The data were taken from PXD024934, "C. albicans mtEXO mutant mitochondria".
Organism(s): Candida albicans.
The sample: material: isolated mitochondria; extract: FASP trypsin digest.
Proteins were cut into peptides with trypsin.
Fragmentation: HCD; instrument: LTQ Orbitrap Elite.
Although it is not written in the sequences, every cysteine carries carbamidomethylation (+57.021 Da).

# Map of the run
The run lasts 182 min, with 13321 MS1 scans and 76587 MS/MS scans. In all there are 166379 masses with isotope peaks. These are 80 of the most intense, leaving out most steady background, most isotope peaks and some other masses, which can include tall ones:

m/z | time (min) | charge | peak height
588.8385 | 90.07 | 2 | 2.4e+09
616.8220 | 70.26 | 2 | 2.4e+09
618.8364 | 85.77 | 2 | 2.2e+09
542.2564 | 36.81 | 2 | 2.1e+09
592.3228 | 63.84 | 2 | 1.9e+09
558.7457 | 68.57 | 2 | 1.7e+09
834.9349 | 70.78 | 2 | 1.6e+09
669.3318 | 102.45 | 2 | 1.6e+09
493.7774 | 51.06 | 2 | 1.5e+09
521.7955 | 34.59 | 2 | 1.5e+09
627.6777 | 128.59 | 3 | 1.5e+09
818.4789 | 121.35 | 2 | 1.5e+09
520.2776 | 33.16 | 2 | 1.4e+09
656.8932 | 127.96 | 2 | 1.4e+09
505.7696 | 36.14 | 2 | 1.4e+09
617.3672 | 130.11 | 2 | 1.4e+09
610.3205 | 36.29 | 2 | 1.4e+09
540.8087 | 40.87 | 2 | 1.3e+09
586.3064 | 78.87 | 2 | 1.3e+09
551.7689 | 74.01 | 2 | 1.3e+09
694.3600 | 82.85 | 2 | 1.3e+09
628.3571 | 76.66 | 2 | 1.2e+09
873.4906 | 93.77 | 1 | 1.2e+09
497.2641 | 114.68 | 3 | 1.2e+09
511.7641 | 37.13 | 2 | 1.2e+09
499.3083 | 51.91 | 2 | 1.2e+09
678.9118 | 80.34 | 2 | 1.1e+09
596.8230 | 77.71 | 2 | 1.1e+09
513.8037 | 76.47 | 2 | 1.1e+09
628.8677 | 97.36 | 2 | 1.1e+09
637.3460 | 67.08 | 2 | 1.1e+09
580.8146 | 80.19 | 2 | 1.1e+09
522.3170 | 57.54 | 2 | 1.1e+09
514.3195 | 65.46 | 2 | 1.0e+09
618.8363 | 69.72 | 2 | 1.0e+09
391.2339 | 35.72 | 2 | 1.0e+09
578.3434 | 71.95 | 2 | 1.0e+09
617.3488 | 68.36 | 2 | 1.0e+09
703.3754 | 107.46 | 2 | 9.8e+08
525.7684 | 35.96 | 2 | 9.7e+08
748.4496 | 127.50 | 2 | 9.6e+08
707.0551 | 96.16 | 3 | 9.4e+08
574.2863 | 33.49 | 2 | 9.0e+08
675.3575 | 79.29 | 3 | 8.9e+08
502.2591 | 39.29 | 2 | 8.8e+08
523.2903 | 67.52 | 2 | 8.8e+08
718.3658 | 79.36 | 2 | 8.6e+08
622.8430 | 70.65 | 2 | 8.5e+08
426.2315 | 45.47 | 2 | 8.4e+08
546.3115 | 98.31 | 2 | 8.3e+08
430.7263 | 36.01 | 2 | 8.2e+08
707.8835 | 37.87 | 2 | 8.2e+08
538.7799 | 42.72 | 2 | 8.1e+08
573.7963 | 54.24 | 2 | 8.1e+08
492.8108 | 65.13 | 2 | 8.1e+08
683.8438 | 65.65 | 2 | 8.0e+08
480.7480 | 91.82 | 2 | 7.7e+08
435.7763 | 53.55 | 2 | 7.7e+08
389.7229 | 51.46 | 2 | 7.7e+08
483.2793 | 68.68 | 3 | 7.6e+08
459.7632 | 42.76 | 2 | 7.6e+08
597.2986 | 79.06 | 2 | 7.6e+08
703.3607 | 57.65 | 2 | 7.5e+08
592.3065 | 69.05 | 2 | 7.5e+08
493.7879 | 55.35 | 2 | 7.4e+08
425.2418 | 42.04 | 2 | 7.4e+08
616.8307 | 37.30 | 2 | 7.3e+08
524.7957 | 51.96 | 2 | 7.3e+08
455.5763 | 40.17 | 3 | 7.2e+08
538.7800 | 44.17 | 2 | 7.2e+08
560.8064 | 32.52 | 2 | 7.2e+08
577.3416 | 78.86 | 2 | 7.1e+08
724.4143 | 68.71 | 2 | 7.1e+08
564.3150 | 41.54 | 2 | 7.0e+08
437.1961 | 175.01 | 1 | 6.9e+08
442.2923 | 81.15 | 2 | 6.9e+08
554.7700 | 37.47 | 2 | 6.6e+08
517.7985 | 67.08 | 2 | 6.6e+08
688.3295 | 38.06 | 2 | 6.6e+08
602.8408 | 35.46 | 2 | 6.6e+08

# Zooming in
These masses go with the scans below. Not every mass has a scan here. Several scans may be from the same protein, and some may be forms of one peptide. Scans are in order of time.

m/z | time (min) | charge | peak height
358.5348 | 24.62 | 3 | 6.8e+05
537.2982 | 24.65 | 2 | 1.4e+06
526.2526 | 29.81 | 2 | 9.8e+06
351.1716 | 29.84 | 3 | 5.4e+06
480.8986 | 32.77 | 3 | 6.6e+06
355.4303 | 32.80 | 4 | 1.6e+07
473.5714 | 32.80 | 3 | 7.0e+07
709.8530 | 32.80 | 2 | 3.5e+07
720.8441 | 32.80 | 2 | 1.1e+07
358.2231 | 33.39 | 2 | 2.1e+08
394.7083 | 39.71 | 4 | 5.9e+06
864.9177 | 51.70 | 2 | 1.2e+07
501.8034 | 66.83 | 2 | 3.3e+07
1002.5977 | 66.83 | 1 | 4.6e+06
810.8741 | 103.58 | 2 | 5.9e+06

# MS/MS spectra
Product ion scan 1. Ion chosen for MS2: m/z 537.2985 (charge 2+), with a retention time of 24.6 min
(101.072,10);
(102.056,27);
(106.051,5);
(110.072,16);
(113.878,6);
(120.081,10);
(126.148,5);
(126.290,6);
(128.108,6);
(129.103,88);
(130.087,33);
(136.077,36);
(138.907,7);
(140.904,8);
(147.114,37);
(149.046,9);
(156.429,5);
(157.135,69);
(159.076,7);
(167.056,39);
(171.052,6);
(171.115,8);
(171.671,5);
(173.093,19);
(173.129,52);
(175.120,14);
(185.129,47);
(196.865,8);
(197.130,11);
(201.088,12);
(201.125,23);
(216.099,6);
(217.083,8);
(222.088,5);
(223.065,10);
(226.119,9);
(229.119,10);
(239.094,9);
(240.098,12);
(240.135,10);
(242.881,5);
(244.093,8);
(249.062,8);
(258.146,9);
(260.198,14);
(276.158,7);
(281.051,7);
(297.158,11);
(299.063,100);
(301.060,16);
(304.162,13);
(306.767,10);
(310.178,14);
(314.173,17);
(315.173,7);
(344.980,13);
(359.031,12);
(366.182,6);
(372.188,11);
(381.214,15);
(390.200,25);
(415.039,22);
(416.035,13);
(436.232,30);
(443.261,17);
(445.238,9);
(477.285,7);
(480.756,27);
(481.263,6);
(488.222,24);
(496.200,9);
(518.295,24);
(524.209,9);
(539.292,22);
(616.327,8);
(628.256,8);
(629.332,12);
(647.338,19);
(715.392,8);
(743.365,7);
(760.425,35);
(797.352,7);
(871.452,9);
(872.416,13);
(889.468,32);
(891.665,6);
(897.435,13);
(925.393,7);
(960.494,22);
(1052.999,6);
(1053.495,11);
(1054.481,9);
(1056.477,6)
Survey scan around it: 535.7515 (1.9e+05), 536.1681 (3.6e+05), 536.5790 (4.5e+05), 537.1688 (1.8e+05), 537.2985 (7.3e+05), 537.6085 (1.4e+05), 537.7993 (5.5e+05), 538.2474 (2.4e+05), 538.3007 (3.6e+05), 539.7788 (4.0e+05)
Marked peaks: 129.103 -> y1-H2O | 157.135 -> a2 | 185.129 -> b2 | 147.114 -> y1 | 760.425 -> y6 | 130.087 -> y1-NH3 | 889.468 -> y7 | 436.232 -> y7-H2O++ | 102.056 -> Imm-E | 480.756 -> y8++ | 390.200 -> y3 | 518.295 -> y4 | 647.338 -> y5 | 314.173 -> b3 | 629.332 -> y5-H2O | 372.188 -> y3-H2O | 445.238 -> y7++ | 871.452 -> y7-H2O | 258.146 -> y2-H2O | 276.158 -> y2
Peptide candidates:
* LAELEKNEK (0.99)

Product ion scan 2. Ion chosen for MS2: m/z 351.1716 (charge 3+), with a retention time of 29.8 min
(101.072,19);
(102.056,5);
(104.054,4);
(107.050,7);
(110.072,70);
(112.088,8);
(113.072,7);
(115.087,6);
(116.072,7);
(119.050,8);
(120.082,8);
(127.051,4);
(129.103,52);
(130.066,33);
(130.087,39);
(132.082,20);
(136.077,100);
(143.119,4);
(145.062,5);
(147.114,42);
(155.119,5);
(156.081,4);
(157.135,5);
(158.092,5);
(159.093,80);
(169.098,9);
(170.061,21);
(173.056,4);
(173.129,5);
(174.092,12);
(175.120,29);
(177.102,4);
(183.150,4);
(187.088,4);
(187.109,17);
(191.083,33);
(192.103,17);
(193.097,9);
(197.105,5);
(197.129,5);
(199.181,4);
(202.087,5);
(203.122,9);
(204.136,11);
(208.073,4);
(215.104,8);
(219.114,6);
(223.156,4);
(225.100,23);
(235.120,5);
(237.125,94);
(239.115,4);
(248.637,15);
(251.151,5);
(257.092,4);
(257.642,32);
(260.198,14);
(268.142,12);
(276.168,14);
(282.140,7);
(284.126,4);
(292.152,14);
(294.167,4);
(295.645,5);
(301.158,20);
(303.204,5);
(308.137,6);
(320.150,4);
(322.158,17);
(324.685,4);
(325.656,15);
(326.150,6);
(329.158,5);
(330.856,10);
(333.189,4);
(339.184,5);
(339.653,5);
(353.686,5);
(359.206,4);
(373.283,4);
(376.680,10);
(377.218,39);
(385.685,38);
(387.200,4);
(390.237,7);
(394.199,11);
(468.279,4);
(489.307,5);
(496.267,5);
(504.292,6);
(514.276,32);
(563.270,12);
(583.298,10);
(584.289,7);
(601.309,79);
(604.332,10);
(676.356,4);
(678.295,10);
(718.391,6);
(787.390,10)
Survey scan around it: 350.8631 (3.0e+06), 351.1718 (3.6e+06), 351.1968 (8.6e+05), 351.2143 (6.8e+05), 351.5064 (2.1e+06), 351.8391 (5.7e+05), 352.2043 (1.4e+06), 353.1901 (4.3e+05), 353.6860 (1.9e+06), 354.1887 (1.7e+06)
Marked peaks: 136.077 -> Imm-Y | 237.125 -> a2 | 159.093 -> Imm-W | 601.309 -> y5 | 110.072 -> Imm-H | 377.218 -> y3 | 385.685 -> y6-NH3++ | 257.642 -> y4++ | 514.276 -> y4 | 175.120 -> y1 | 225.100 -> internal-SH | 301.158 -> y5++ | 248.637 -> y4-H2O++ | 292.152 -> y5-H2O++ | 276.168 -> y2 | 394.199 -> y6++ | 787.390 -> y6 | 583.298 -> y5-H2O | 112.088 -> Imm-R-NH3 | 308.137 -> internal-SHT-H2O | 326.150 -> internal-SHT | 197.105 -> internal-SH-CO | 496.267 -> y4-H2O | 158.092 -> y1-NH3 | 239.115 -> internal-HT | 359.206 -> y3-H2O
Peptide candidates:
* TYWSHTTR (0.99)

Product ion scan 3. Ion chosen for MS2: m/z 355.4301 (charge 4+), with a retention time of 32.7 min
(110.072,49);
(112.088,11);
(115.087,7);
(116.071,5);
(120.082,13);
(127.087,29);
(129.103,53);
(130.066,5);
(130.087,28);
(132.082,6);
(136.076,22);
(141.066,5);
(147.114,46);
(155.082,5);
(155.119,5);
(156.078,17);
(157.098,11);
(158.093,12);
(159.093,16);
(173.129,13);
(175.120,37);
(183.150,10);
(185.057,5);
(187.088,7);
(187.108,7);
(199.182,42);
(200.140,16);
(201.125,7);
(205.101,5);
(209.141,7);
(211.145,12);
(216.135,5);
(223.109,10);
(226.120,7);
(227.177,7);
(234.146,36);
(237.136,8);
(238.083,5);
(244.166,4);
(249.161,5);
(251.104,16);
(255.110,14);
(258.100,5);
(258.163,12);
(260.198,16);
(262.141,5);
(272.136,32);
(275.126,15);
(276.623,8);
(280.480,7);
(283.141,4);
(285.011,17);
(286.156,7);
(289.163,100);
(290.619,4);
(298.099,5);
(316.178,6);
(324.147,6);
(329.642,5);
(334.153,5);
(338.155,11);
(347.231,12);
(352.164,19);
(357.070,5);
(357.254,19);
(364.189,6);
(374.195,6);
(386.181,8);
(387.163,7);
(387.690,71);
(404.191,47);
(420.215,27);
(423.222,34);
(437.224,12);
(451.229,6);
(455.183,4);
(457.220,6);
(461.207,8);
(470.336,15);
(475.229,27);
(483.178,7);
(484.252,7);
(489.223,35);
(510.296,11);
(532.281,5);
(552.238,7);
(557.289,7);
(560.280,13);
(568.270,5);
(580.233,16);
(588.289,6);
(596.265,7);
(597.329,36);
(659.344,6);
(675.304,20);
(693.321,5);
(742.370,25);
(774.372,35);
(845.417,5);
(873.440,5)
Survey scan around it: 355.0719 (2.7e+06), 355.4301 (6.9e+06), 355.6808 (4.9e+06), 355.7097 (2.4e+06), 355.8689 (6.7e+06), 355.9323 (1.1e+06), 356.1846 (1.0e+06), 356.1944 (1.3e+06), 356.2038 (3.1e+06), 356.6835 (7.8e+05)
Marked peaks: 289.163 -> y2 | 387.690 -> b6++ | 110.072 -> Imm-H | 404.191 -> y3 | 175.120 -> y1 | 774.372 -> b6 | 489.223 -> internal-HHVD | 272.136 -> y2-NH3 | 475.229 -> y4 | 352.164 -> internal-HVD | 159.093 -> Imm-W | 560.280 -> b4 | 437.224 -> b7++ | 258.163 -> a2 | 158.093 -> y1-NH3 | 112.088 -> Imm-R-NH3 | 386.181 -> y3-H2O | 461.207 -> internal-WHH | 286.156 -> b2 | 387.163 -> y3-NH3 | 659.344 -> b5 | 457.220 -> y4-H2O | 451.229 -> internal-HVDV | 374.195 -> internal-HHV | 532.281 -> a4 | 873.440 -> b7
Peptide candidates:
* VWHHVDVAADNR (0.99)

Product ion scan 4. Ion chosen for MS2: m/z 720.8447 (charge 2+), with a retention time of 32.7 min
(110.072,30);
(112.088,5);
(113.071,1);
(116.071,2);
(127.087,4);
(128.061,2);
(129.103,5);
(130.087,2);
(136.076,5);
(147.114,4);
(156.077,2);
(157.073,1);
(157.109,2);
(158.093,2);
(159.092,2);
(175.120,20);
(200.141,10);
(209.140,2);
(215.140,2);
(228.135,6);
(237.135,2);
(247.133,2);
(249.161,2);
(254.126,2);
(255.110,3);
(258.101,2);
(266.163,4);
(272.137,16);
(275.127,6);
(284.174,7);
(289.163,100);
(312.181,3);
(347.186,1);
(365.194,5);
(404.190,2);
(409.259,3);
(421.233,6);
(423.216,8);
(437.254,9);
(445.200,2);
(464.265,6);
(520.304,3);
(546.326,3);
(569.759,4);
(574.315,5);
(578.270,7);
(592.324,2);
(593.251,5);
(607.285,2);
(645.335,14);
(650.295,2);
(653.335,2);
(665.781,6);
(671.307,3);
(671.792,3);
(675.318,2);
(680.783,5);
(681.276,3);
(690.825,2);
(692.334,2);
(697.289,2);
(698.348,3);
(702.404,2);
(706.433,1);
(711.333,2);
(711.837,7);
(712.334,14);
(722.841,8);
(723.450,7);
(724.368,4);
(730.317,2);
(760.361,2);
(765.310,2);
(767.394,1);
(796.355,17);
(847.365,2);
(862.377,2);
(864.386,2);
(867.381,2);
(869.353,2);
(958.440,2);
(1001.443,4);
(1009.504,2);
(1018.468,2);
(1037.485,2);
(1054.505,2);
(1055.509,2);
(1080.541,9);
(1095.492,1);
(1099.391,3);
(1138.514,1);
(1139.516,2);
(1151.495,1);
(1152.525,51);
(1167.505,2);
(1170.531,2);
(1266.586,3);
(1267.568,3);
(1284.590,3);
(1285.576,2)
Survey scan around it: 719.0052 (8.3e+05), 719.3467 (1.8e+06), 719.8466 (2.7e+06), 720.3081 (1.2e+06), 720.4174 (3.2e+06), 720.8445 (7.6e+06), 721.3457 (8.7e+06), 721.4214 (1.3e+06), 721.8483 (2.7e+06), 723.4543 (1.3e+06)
Against scan 3, this peptide measures about 21.98 Da heavier. Shared peaks include scan 3's y1, y2 and y3. Moved by the same mass: that scan's b6 to 796.355.
Marked peaks: 289.163 -> y2 | 1152.525 -> b10 | 110.072 -> Imm-H | 175.120 -> y1 | 796.355 -> b6 | 272.137 -> y2-NH3 | 645.335 -> y6 | 712.334 -> prec-NH3++ | 423.216 -> b3 | 578.270 -> y10++ | 711.837 -> prec-H2O++ | 275.127 -> internal-HH | 112.088 -> Imm-R-NH3 | 1001.443 -> y9-NH3 | 569.759 -> y10-NH3++ | 671.307 -> y11++ | 864.386 -> y8-NH3 | 404.190 -> y3 | 159.092 -> Imm-W | 157.109 -> y1-H2O | 158.093 -> y1-NH3 | 1018.468 -> y9 | 237.135 -> internal-HV | 247.133 -> internal-HH-CO | 1139.516 -> y10-NH3 13C | 209.140 -> internal-HV-CO | 1138.514 -> y10-NH3
Peptide candidates:
* VWHHVDVAADNR, carrying a sodium ion in place of a proton (+21.982 Da) at an undetermined site (0.90)

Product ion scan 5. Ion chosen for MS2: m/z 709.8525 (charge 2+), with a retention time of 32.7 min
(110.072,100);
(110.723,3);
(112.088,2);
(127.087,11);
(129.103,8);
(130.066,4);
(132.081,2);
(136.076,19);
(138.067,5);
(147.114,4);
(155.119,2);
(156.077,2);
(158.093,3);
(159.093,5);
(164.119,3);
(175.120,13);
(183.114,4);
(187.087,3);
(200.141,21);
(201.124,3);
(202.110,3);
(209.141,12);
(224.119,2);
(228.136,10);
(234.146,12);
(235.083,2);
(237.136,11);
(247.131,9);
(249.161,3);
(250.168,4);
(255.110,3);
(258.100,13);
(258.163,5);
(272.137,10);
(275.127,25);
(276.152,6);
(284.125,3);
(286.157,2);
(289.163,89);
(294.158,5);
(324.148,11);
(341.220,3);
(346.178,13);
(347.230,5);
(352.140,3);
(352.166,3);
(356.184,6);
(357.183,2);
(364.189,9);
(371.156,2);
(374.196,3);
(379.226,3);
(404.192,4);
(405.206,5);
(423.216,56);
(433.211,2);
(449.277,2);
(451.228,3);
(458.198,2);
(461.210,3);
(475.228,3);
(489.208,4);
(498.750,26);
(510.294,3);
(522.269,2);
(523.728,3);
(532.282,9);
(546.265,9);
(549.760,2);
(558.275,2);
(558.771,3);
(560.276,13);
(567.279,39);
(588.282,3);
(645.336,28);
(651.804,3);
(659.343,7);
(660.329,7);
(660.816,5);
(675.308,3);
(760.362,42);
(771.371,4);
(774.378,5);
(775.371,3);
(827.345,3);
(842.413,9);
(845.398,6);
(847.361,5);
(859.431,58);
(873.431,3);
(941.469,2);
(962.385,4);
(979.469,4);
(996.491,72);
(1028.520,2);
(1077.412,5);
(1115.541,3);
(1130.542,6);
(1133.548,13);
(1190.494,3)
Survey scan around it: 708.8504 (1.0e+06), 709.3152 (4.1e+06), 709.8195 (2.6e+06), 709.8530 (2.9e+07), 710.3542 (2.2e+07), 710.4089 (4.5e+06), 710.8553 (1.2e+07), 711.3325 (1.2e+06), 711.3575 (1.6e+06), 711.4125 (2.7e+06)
Same neutral mass as scan 3, at another charge and at about the same time. The peaks in common include scan 3's b2, b4, b5, b6, y1, y2, y3 and y4.
Marked peaks: 110.072 -> Imm-H | 289.163 -> y2 | 996.491 -> y9 | 859.431 -> y8 | 423.216 -> b3 | 760.362 -> y7 | 567.279 -> y10++ | 645.336 -> y6 | 498.750 -> y9++ | 275.127 -> internal-HH | 1133.548 -> y10 | 175.120 -> y1 | 560.276 -> b4 | 209.141 -> internal-HV-CO | 324.148 -> internal-WH | 237.136 -> internal-HV | 272.137 -> y2-NH3 | 842.413 -> y8-NH3 | 532.282 -> a4 | 247.131 -> internal-HH-CO | 546.265 -> y5 | 659.343 -> b5 | 1130.542 -> b10 | 405.206 -> b3-H2O | 159.093 -> Imm-W | 258.163 -> a2 | 774.378 -> b6 | 404.192 -> y3 | 979.469 -> y9-NH3 | 374.196 -> internal-HHV | 475.228 -> y4 | 461.210 -> internal-WHH | 158.093 -> y1-NH3 | 558.771 -> y10-NH3++ | 1115.541 -> y10-H2O | 651.804 -> y11-NH3++ | 352.166 -> internal-HVD | 558.275 -> y10-H2O++ | 458.198 -> y4-NH3 | 112.088 -> Imm-R-NH3 | 286.157 -> b2
Peptide candidates:
* VWHHVDVAADNR (0.99)

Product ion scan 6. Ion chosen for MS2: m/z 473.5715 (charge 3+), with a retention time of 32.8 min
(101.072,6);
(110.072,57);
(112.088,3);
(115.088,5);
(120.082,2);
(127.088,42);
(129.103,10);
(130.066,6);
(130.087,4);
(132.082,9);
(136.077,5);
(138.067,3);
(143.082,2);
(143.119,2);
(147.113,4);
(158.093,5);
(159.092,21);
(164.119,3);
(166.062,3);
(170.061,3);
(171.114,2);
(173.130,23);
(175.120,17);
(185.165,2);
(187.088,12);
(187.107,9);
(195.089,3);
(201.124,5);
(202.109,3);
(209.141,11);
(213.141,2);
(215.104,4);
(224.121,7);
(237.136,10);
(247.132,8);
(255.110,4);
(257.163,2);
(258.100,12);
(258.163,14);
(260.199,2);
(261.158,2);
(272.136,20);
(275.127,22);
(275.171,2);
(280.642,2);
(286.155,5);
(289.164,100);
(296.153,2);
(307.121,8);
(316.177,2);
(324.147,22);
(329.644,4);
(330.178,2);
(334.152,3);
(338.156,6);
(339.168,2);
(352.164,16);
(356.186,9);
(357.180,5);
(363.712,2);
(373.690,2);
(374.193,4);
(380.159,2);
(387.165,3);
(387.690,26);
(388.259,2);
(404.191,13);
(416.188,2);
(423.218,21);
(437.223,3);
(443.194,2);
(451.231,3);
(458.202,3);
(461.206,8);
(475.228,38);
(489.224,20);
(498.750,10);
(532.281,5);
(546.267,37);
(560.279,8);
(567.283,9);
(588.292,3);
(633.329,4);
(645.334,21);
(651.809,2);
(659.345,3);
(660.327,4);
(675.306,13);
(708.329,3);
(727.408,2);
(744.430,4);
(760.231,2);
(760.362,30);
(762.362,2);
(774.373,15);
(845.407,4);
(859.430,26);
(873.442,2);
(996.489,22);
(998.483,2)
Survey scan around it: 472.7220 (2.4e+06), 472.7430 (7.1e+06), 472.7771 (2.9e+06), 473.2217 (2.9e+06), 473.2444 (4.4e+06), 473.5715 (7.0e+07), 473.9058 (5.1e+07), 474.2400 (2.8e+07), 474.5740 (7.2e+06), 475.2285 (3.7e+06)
Same neutral mass as scan 3, in a different charge state and at about the same time. The peaks in common include that scan's b6, b6++, b7, b7++, y1, y2, y3 and y4.
Marked peaks: 289.164 -> y2 | 110.072 -> Imm-H | 475.228 -> y4 | 546.267 -> y5 | 760.362 -> y7 | 387.690 -> b6++ | 859.430 -> y8 | 275.127 -> internal-HH | 324.147 -> internal-WH | 996.489 -> y9 | 645.334 -> y6 | 159.092 -> Imm-W | 423.218 -> b3 | 489.224 -> internal-HHVD | 272.136 -> y2-NH3 | 175.120 -> y1 | 352.164 -> internal-HVD | 774.373 -> b6 | 258.163 -> a2 | 404.191 -> y3 | 209.141 -> internal-HV-CO | 237.136 -> internal-HV | 498.750 -> y9++ | 567.283 -> y10++ | 187.107 -> internal-VD-CO | 560.279 -> b4 | 461.206 -> internal-WHH | 247.132 -> internal-HH-CO | 115.088 -> internal-AA-CO | 532.281 -> a4 | 158.093 -> y1-NH3 | 357.180 -> internal-DVAA | 286.155 -> b2 | 215.104 -> internal-VD | 374.193 -> internal-HHV | 451.231 -> internal-HVDV | 458.202 -> y4-NH3 | 387.165 -> y3-NH3 | 112.088 -> Imm-R-NH3 | 437.223 -> b7++ | 659.345 -> b5 | 171.114 -> internal-VA | 280.642 -> b4++ | 143.082 -> internal-AA | 296.153 -> internal-WH-CO | 873.442 -> b7 | 143.119 -> internal-VA-CO | 330.178 -> b5++ | 651.809 -> y11-NH3++
Peptide candidates:
* VWHHVDVAADNR (0.99)

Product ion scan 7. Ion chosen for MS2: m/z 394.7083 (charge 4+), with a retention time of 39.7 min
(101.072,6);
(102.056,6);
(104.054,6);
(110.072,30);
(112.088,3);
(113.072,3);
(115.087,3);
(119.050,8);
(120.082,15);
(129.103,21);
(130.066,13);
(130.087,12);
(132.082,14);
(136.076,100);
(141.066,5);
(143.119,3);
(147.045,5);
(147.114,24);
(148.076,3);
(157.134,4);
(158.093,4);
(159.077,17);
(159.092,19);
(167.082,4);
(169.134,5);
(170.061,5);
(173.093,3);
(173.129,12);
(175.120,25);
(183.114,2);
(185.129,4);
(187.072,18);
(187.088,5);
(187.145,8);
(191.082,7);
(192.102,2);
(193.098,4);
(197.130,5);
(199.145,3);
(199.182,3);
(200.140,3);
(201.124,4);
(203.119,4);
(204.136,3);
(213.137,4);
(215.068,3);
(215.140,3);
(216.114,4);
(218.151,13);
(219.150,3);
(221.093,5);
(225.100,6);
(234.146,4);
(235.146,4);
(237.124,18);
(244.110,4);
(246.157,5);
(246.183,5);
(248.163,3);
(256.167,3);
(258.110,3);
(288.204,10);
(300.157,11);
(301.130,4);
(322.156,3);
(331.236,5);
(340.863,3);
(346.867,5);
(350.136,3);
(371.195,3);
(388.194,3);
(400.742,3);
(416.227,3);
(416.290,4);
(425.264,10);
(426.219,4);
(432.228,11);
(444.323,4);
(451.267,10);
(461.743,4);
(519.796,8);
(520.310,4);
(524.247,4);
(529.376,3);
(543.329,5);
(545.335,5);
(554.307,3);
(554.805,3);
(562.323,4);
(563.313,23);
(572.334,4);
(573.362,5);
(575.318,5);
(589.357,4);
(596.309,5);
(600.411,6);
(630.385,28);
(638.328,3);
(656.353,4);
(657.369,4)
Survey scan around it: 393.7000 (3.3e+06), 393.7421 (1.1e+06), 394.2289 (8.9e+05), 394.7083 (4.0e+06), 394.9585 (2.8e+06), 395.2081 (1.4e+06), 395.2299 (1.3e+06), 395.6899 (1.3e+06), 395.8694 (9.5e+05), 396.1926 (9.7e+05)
Relative to scan 2, this peptide measures about 524.31 Da heavier. Recurring here: scan 2's y1. Shifted by that mass, divided by the ion's charge: that scan's y4++ to 519.796 (y9++ here), y5++ to 563.313 (y10++ here), y6++ to 656.353 (y11++ here).
Marked peaks: 136.076 -> Imm-Y | 110.072 -> Imm-H | 175.120 -> y1 | 563.313 -> y10++ | 159.092 -> Imm-W | 237.124 -> a2 | 451.267 -> y8++ | 288.204 -> y2 | 519.796 -> y9++ | 543.329 -> y5 | 346.867 -> y9+++ | 656.353 -> y11++ | 158.093 -> y1-NH3 | 554.805 -> y10-NH3++ | 554.307 -> y10-H2O++ | 112.088 -> Imm-R-NH3 | 400.742 -> y7++
Peptide candidates:
* TYWSHTTRPGTLR (0.99)

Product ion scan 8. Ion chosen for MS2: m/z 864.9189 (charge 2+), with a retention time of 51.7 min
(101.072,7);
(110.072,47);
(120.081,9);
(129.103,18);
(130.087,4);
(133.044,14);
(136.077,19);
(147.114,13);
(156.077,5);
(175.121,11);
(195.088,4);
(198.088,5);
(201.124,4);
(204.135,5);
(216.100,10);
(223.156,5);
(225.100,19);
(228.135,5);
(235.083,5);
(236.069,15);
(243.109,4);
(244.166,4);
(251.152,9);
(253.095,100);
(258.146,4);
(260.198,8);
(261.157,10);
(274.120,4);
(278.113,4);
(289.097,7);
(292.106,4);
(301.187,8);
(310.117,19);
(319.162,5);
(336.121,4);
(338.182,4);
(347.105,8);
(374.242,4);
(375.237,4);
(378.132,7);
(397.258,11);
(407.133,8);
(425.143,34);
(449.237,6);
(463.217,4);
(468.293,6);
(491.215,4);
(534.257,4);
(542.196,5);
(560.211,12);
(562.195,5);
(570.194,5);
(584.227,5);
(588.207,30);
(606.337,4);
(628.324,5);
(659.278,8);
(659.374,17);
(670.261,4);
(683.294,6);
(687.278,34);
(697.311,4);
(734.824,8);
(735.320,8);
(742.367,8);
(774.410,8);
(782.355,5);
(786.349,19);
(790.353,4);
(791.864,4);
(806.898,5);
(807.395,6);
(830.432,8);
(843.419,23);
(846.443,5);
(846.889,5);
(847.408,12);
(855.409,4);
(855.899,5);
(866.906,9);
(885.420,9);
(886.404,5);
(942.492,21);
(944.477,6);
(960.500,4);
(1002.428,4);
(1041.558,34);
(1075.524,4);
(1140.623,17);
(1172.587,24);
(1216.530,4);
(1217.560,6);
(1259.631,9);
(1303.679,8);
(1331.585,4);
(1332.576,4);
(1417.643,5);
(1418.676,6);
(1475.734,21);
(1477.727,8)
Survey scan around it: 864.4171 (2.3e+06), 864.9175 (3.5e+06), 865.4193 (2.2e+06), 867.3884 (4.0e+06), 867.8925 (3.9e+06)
Marked peaks: 253.095 -> b2 | 110.072 -> Imm-H | 425.143 -> b4 | 1041.558 -> y9 | 687.278 -> b6 | 588.207 -> b5 | 843.419 -> y7 | 1475.734 -> y13 | 942.492 -> y8 | 225.100 -> a2 | 310.117 -> b3 | 786.349 -> b7 | 136.077 -> Imm-Y | 129.103 -> y1-H2O | 1140.623 -> y10 | 133.044 -> Imm-C(cam) | 147.114 -> y1 | 560.211 -> a5 | 397.258 -> y3 | 216.100 -> internal-TN | 251.152 -> internal-HL | 885.420 -> b8 | 659.278 -> a6 | 735.320 -> b13++ 13C | 260.198 -> y2 | 1303.679 -> y11 | 742.367 -> y6 | 407.133 -> b4-H2O | 734.824 -> b13++ | 807.395 -> y14++ 13C | 468.293 -> y4 | 806.898 -> y14++ | 198.088 -> internal-TN-H2O | 570.194 -> b5-H2O | 782.355 -> b14-H2O++ | 235.083 -> b2-H2O | 628.324 -> y5 | 223.156 -> internal-HL-CO | 855.899 -> prec-NH3++ | 195.088 -> internal-HG | 855.409 -> prec-H2O++ | 130.087 -> y1-NH3 | 336.121 -> internal-GDY | 201.124 -> internal-VT | 292.106 -> b3-H2O | 1331.585 -> b12
Peptide candidates:
* DHGDYVVVTNCAHLK selected as M+1 (0.99)

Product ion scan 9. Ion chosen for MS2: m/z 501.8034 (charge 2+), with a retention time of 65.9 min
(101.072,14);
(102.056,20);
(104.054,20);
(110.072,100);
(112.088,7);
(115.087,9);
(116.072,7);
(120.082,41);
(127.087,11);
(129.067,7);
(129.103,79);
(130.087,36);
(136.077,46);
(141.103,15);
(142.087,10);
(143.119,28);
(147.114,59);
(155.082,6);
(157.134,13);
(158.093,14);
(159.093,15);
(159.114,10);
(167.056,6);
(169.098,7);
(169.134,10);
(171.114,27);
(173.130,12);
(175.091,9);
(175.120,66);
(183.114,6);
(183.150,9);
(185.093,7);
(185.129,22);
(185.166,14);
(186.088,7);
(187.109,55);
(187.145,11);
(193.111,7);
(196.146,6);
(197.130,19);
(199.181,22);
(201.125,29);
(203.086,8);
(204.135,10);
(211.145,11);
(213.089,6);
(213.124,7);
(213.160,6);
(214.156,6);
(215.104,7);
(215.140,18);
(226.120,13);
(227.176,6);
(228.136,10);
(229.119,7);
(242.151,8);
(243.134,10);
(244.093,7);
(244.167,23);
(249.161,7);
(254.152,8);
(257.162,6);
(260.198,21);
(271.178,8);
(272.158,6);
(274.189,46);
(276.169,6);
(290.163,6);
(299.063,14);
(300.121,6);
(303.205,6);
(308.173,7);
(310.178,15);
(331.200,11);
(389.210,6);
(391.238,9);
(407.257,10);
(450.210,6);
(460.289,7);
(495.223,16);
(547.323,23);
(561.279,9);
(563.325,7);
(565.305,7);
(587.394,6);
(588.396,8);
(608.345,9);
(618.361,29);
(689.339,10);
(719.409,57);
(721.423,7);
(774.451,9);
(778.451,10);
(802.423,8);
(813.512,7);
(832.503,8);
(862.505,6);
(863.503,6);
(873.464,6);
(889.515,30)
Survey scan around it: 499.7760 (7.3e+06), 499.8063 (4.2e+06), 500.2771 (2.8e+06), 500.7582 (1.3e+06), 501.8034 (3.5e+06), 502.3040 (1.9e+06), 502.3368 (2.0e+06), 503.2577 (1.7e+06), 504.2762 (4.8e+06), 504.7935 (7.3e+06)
Marked peaks: 175.120 -> y1 | 719.409 -> y7 | 889.515 -> y9 | 618.361 -> y6 | 143.119 -> a2 | 171.114 -> b2 | 547.323 -> y5 | 158.093 -> y1-NH3 | 112.088 -> Imm-R-NH3 | 460.289 -> y4 | 276.169 -> y2
Peptide candidates:
* IGITASALTR (0.99)
Likely co-fragmented peptide: MAIQAWER (2+, m/z 502.76): 203.086 -> b2 | 561.279 -> y4 | 689.339 -> y5 | 802.423 -> y6 | 873.464 -> y7

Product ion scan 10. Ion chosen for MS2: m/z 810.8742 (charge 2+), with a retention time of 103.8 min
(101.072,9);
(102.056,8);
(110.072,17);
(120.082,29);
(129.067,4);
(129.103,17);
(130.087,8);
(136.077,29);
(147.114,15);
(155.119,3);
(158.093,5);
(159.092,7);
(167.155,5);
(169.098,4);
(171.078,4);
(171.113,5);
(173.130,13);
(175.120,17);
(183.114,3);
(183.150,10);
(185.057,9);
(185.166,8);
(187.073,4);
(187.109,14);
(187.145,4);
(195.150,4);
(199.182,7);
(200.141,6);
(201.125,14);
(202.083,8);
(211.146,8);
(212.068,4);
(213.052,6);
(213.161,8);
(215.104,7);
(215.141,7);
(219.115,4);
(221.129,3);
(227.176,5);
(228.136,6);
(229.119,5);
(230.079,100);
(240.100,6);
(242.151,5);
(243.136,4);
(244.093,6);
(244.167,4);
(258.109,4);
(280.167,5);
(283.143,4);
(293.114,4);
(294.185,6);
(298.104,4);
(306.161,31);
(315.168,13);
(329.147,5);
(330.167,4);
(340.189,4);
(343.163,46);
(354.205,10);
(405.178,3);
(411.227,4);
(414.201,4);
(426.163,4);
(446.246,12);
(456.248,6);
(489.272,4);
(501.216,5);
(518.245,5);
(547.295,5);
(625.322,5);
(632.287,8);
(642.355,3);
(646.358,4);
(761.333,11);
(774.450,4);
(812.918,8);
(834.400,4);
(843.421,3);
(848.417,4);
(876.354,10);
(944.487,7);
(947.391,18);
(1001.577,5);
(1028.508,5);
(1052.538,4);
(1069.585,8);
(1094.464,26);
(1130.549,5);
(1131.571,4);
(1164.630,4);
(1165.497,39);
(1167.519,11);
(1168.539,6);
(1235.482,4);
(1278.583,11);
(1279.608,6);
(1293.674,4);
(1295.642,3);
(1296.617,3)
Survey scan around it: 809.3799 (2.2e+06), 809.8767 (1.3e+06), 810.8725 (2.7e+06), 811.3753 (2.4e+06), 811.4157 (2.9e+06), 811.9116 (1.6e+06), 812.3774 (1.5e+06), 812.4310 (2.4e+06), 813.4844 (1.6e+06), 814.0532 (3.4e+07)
Marked peaks: 230.079 -> b2 | 343.163 -> b3 | 1165.497 -> y10 | 306.161 -> y2 | 120.082 -> Imm-F | 1094.464 -> y9 | 947.391 -> y8 | 175.120 -> y1 | 315.168 -> a3 | 1278.583 -> y11 | 761.333 -> y6 | 876.354 -> y7 | 102.056 -> Imm-E | 202.083 -> a2 | 632.287 -> y5 | 199.182 -> internal-LI-CO | 213.052 -> b2-NH3 | 228.136 -> internal-NL | 244.093 -> internal-EN | 200.141 -> internal-NL-CO | 456.248 -> b4 | 227.176 -> internal-LI | 158.093 -> y1-NH3 | 501.216 -> y4-NH3 | 518.245 -> y4 | 187.073 -> internal-AD | 212.068 -> b2-H2O | 219.115 -> internal-AF | 405.178 -> internal-AFAD
Peptide candidates:
* DNLIAFADENPDMR (0.99)

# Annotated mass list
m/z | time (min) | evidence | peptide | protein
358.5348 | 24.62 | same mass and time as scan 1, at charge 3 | LAELEKNEK | Large ribosomal subunit protein uL13m (Q5A8Y6)
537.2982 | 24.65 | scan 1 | LAELEKNEK | Large ribosomal subunit protein uL13m (Q5A8Y6)
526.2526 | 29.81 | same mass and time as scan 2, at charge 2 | TYWSHTTR | Large ribosomal subunit protein uL13m (Q5A8Y6)
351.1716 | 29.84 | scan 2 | TYWSHTTR | Large ribosomal subunit protein uL13m (Q5A8Y6)
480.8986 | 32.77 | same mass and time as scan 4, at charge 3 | VWHHVDVAADNR and a sodium ion in place of a proton (+21.982 Da), position not fixed by the fragments | Large ribosomal subunit protein uL13m (Q5A8Y6)
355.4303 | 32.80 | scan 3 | VWHHVDVAADNR | Large ribosomal subunit protein uL13m (Q5A8Y6)
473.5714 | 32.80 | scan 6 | VWHHVDVAADNR | Large ribosomal subunit protein uL13m (Q5A8Y6)
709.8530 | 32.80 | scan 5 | VWHHVDVAADNR | Large ribosomal subunit protein uL13m (Q5A8Y6)
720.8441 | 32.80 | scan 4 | VWHHVDVAADNR + a sodium ion in place of a proton (+21.982 Da) (site open) | Large ribosomal subunit protein uL13m (Q5A8Y6)
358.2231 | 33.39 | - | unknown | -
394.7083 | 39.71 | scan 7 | TYWSHTTRPGTLR | Large ribosomal subunit protein uL13m (Q5A8Y6)
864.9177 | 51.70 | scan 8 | DHGDYVVVTNCAHLK selected as M+1 | Large ribosomal subunit protein uL13m (Q5A8Y6)
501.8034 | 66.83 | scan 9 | IGITASALTR | Large ribosomal subunit protein uL13m (Q5A8Y6)
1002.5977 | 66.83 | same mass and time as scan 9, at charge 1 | IGITASALTR | Large ribosomal subunit protein uL13m (Q5A8Y6)
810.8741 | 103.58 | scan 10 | DNLIAFADENPDMR | Large ribosomal subunit protein uL13m (Q5A8Y6)

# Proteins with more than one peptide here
- Scans 1, 2, 3, 4, 5, 6, 7, 8, 9 and 10: 7 peptides of Large ribosomal subunit protein uL13m (CAALFM_C101580WA, Q5A8Y6). These scans cover residues 5-26, 52-66, 76-88, 138-151 and 154-162 of its 176 residues.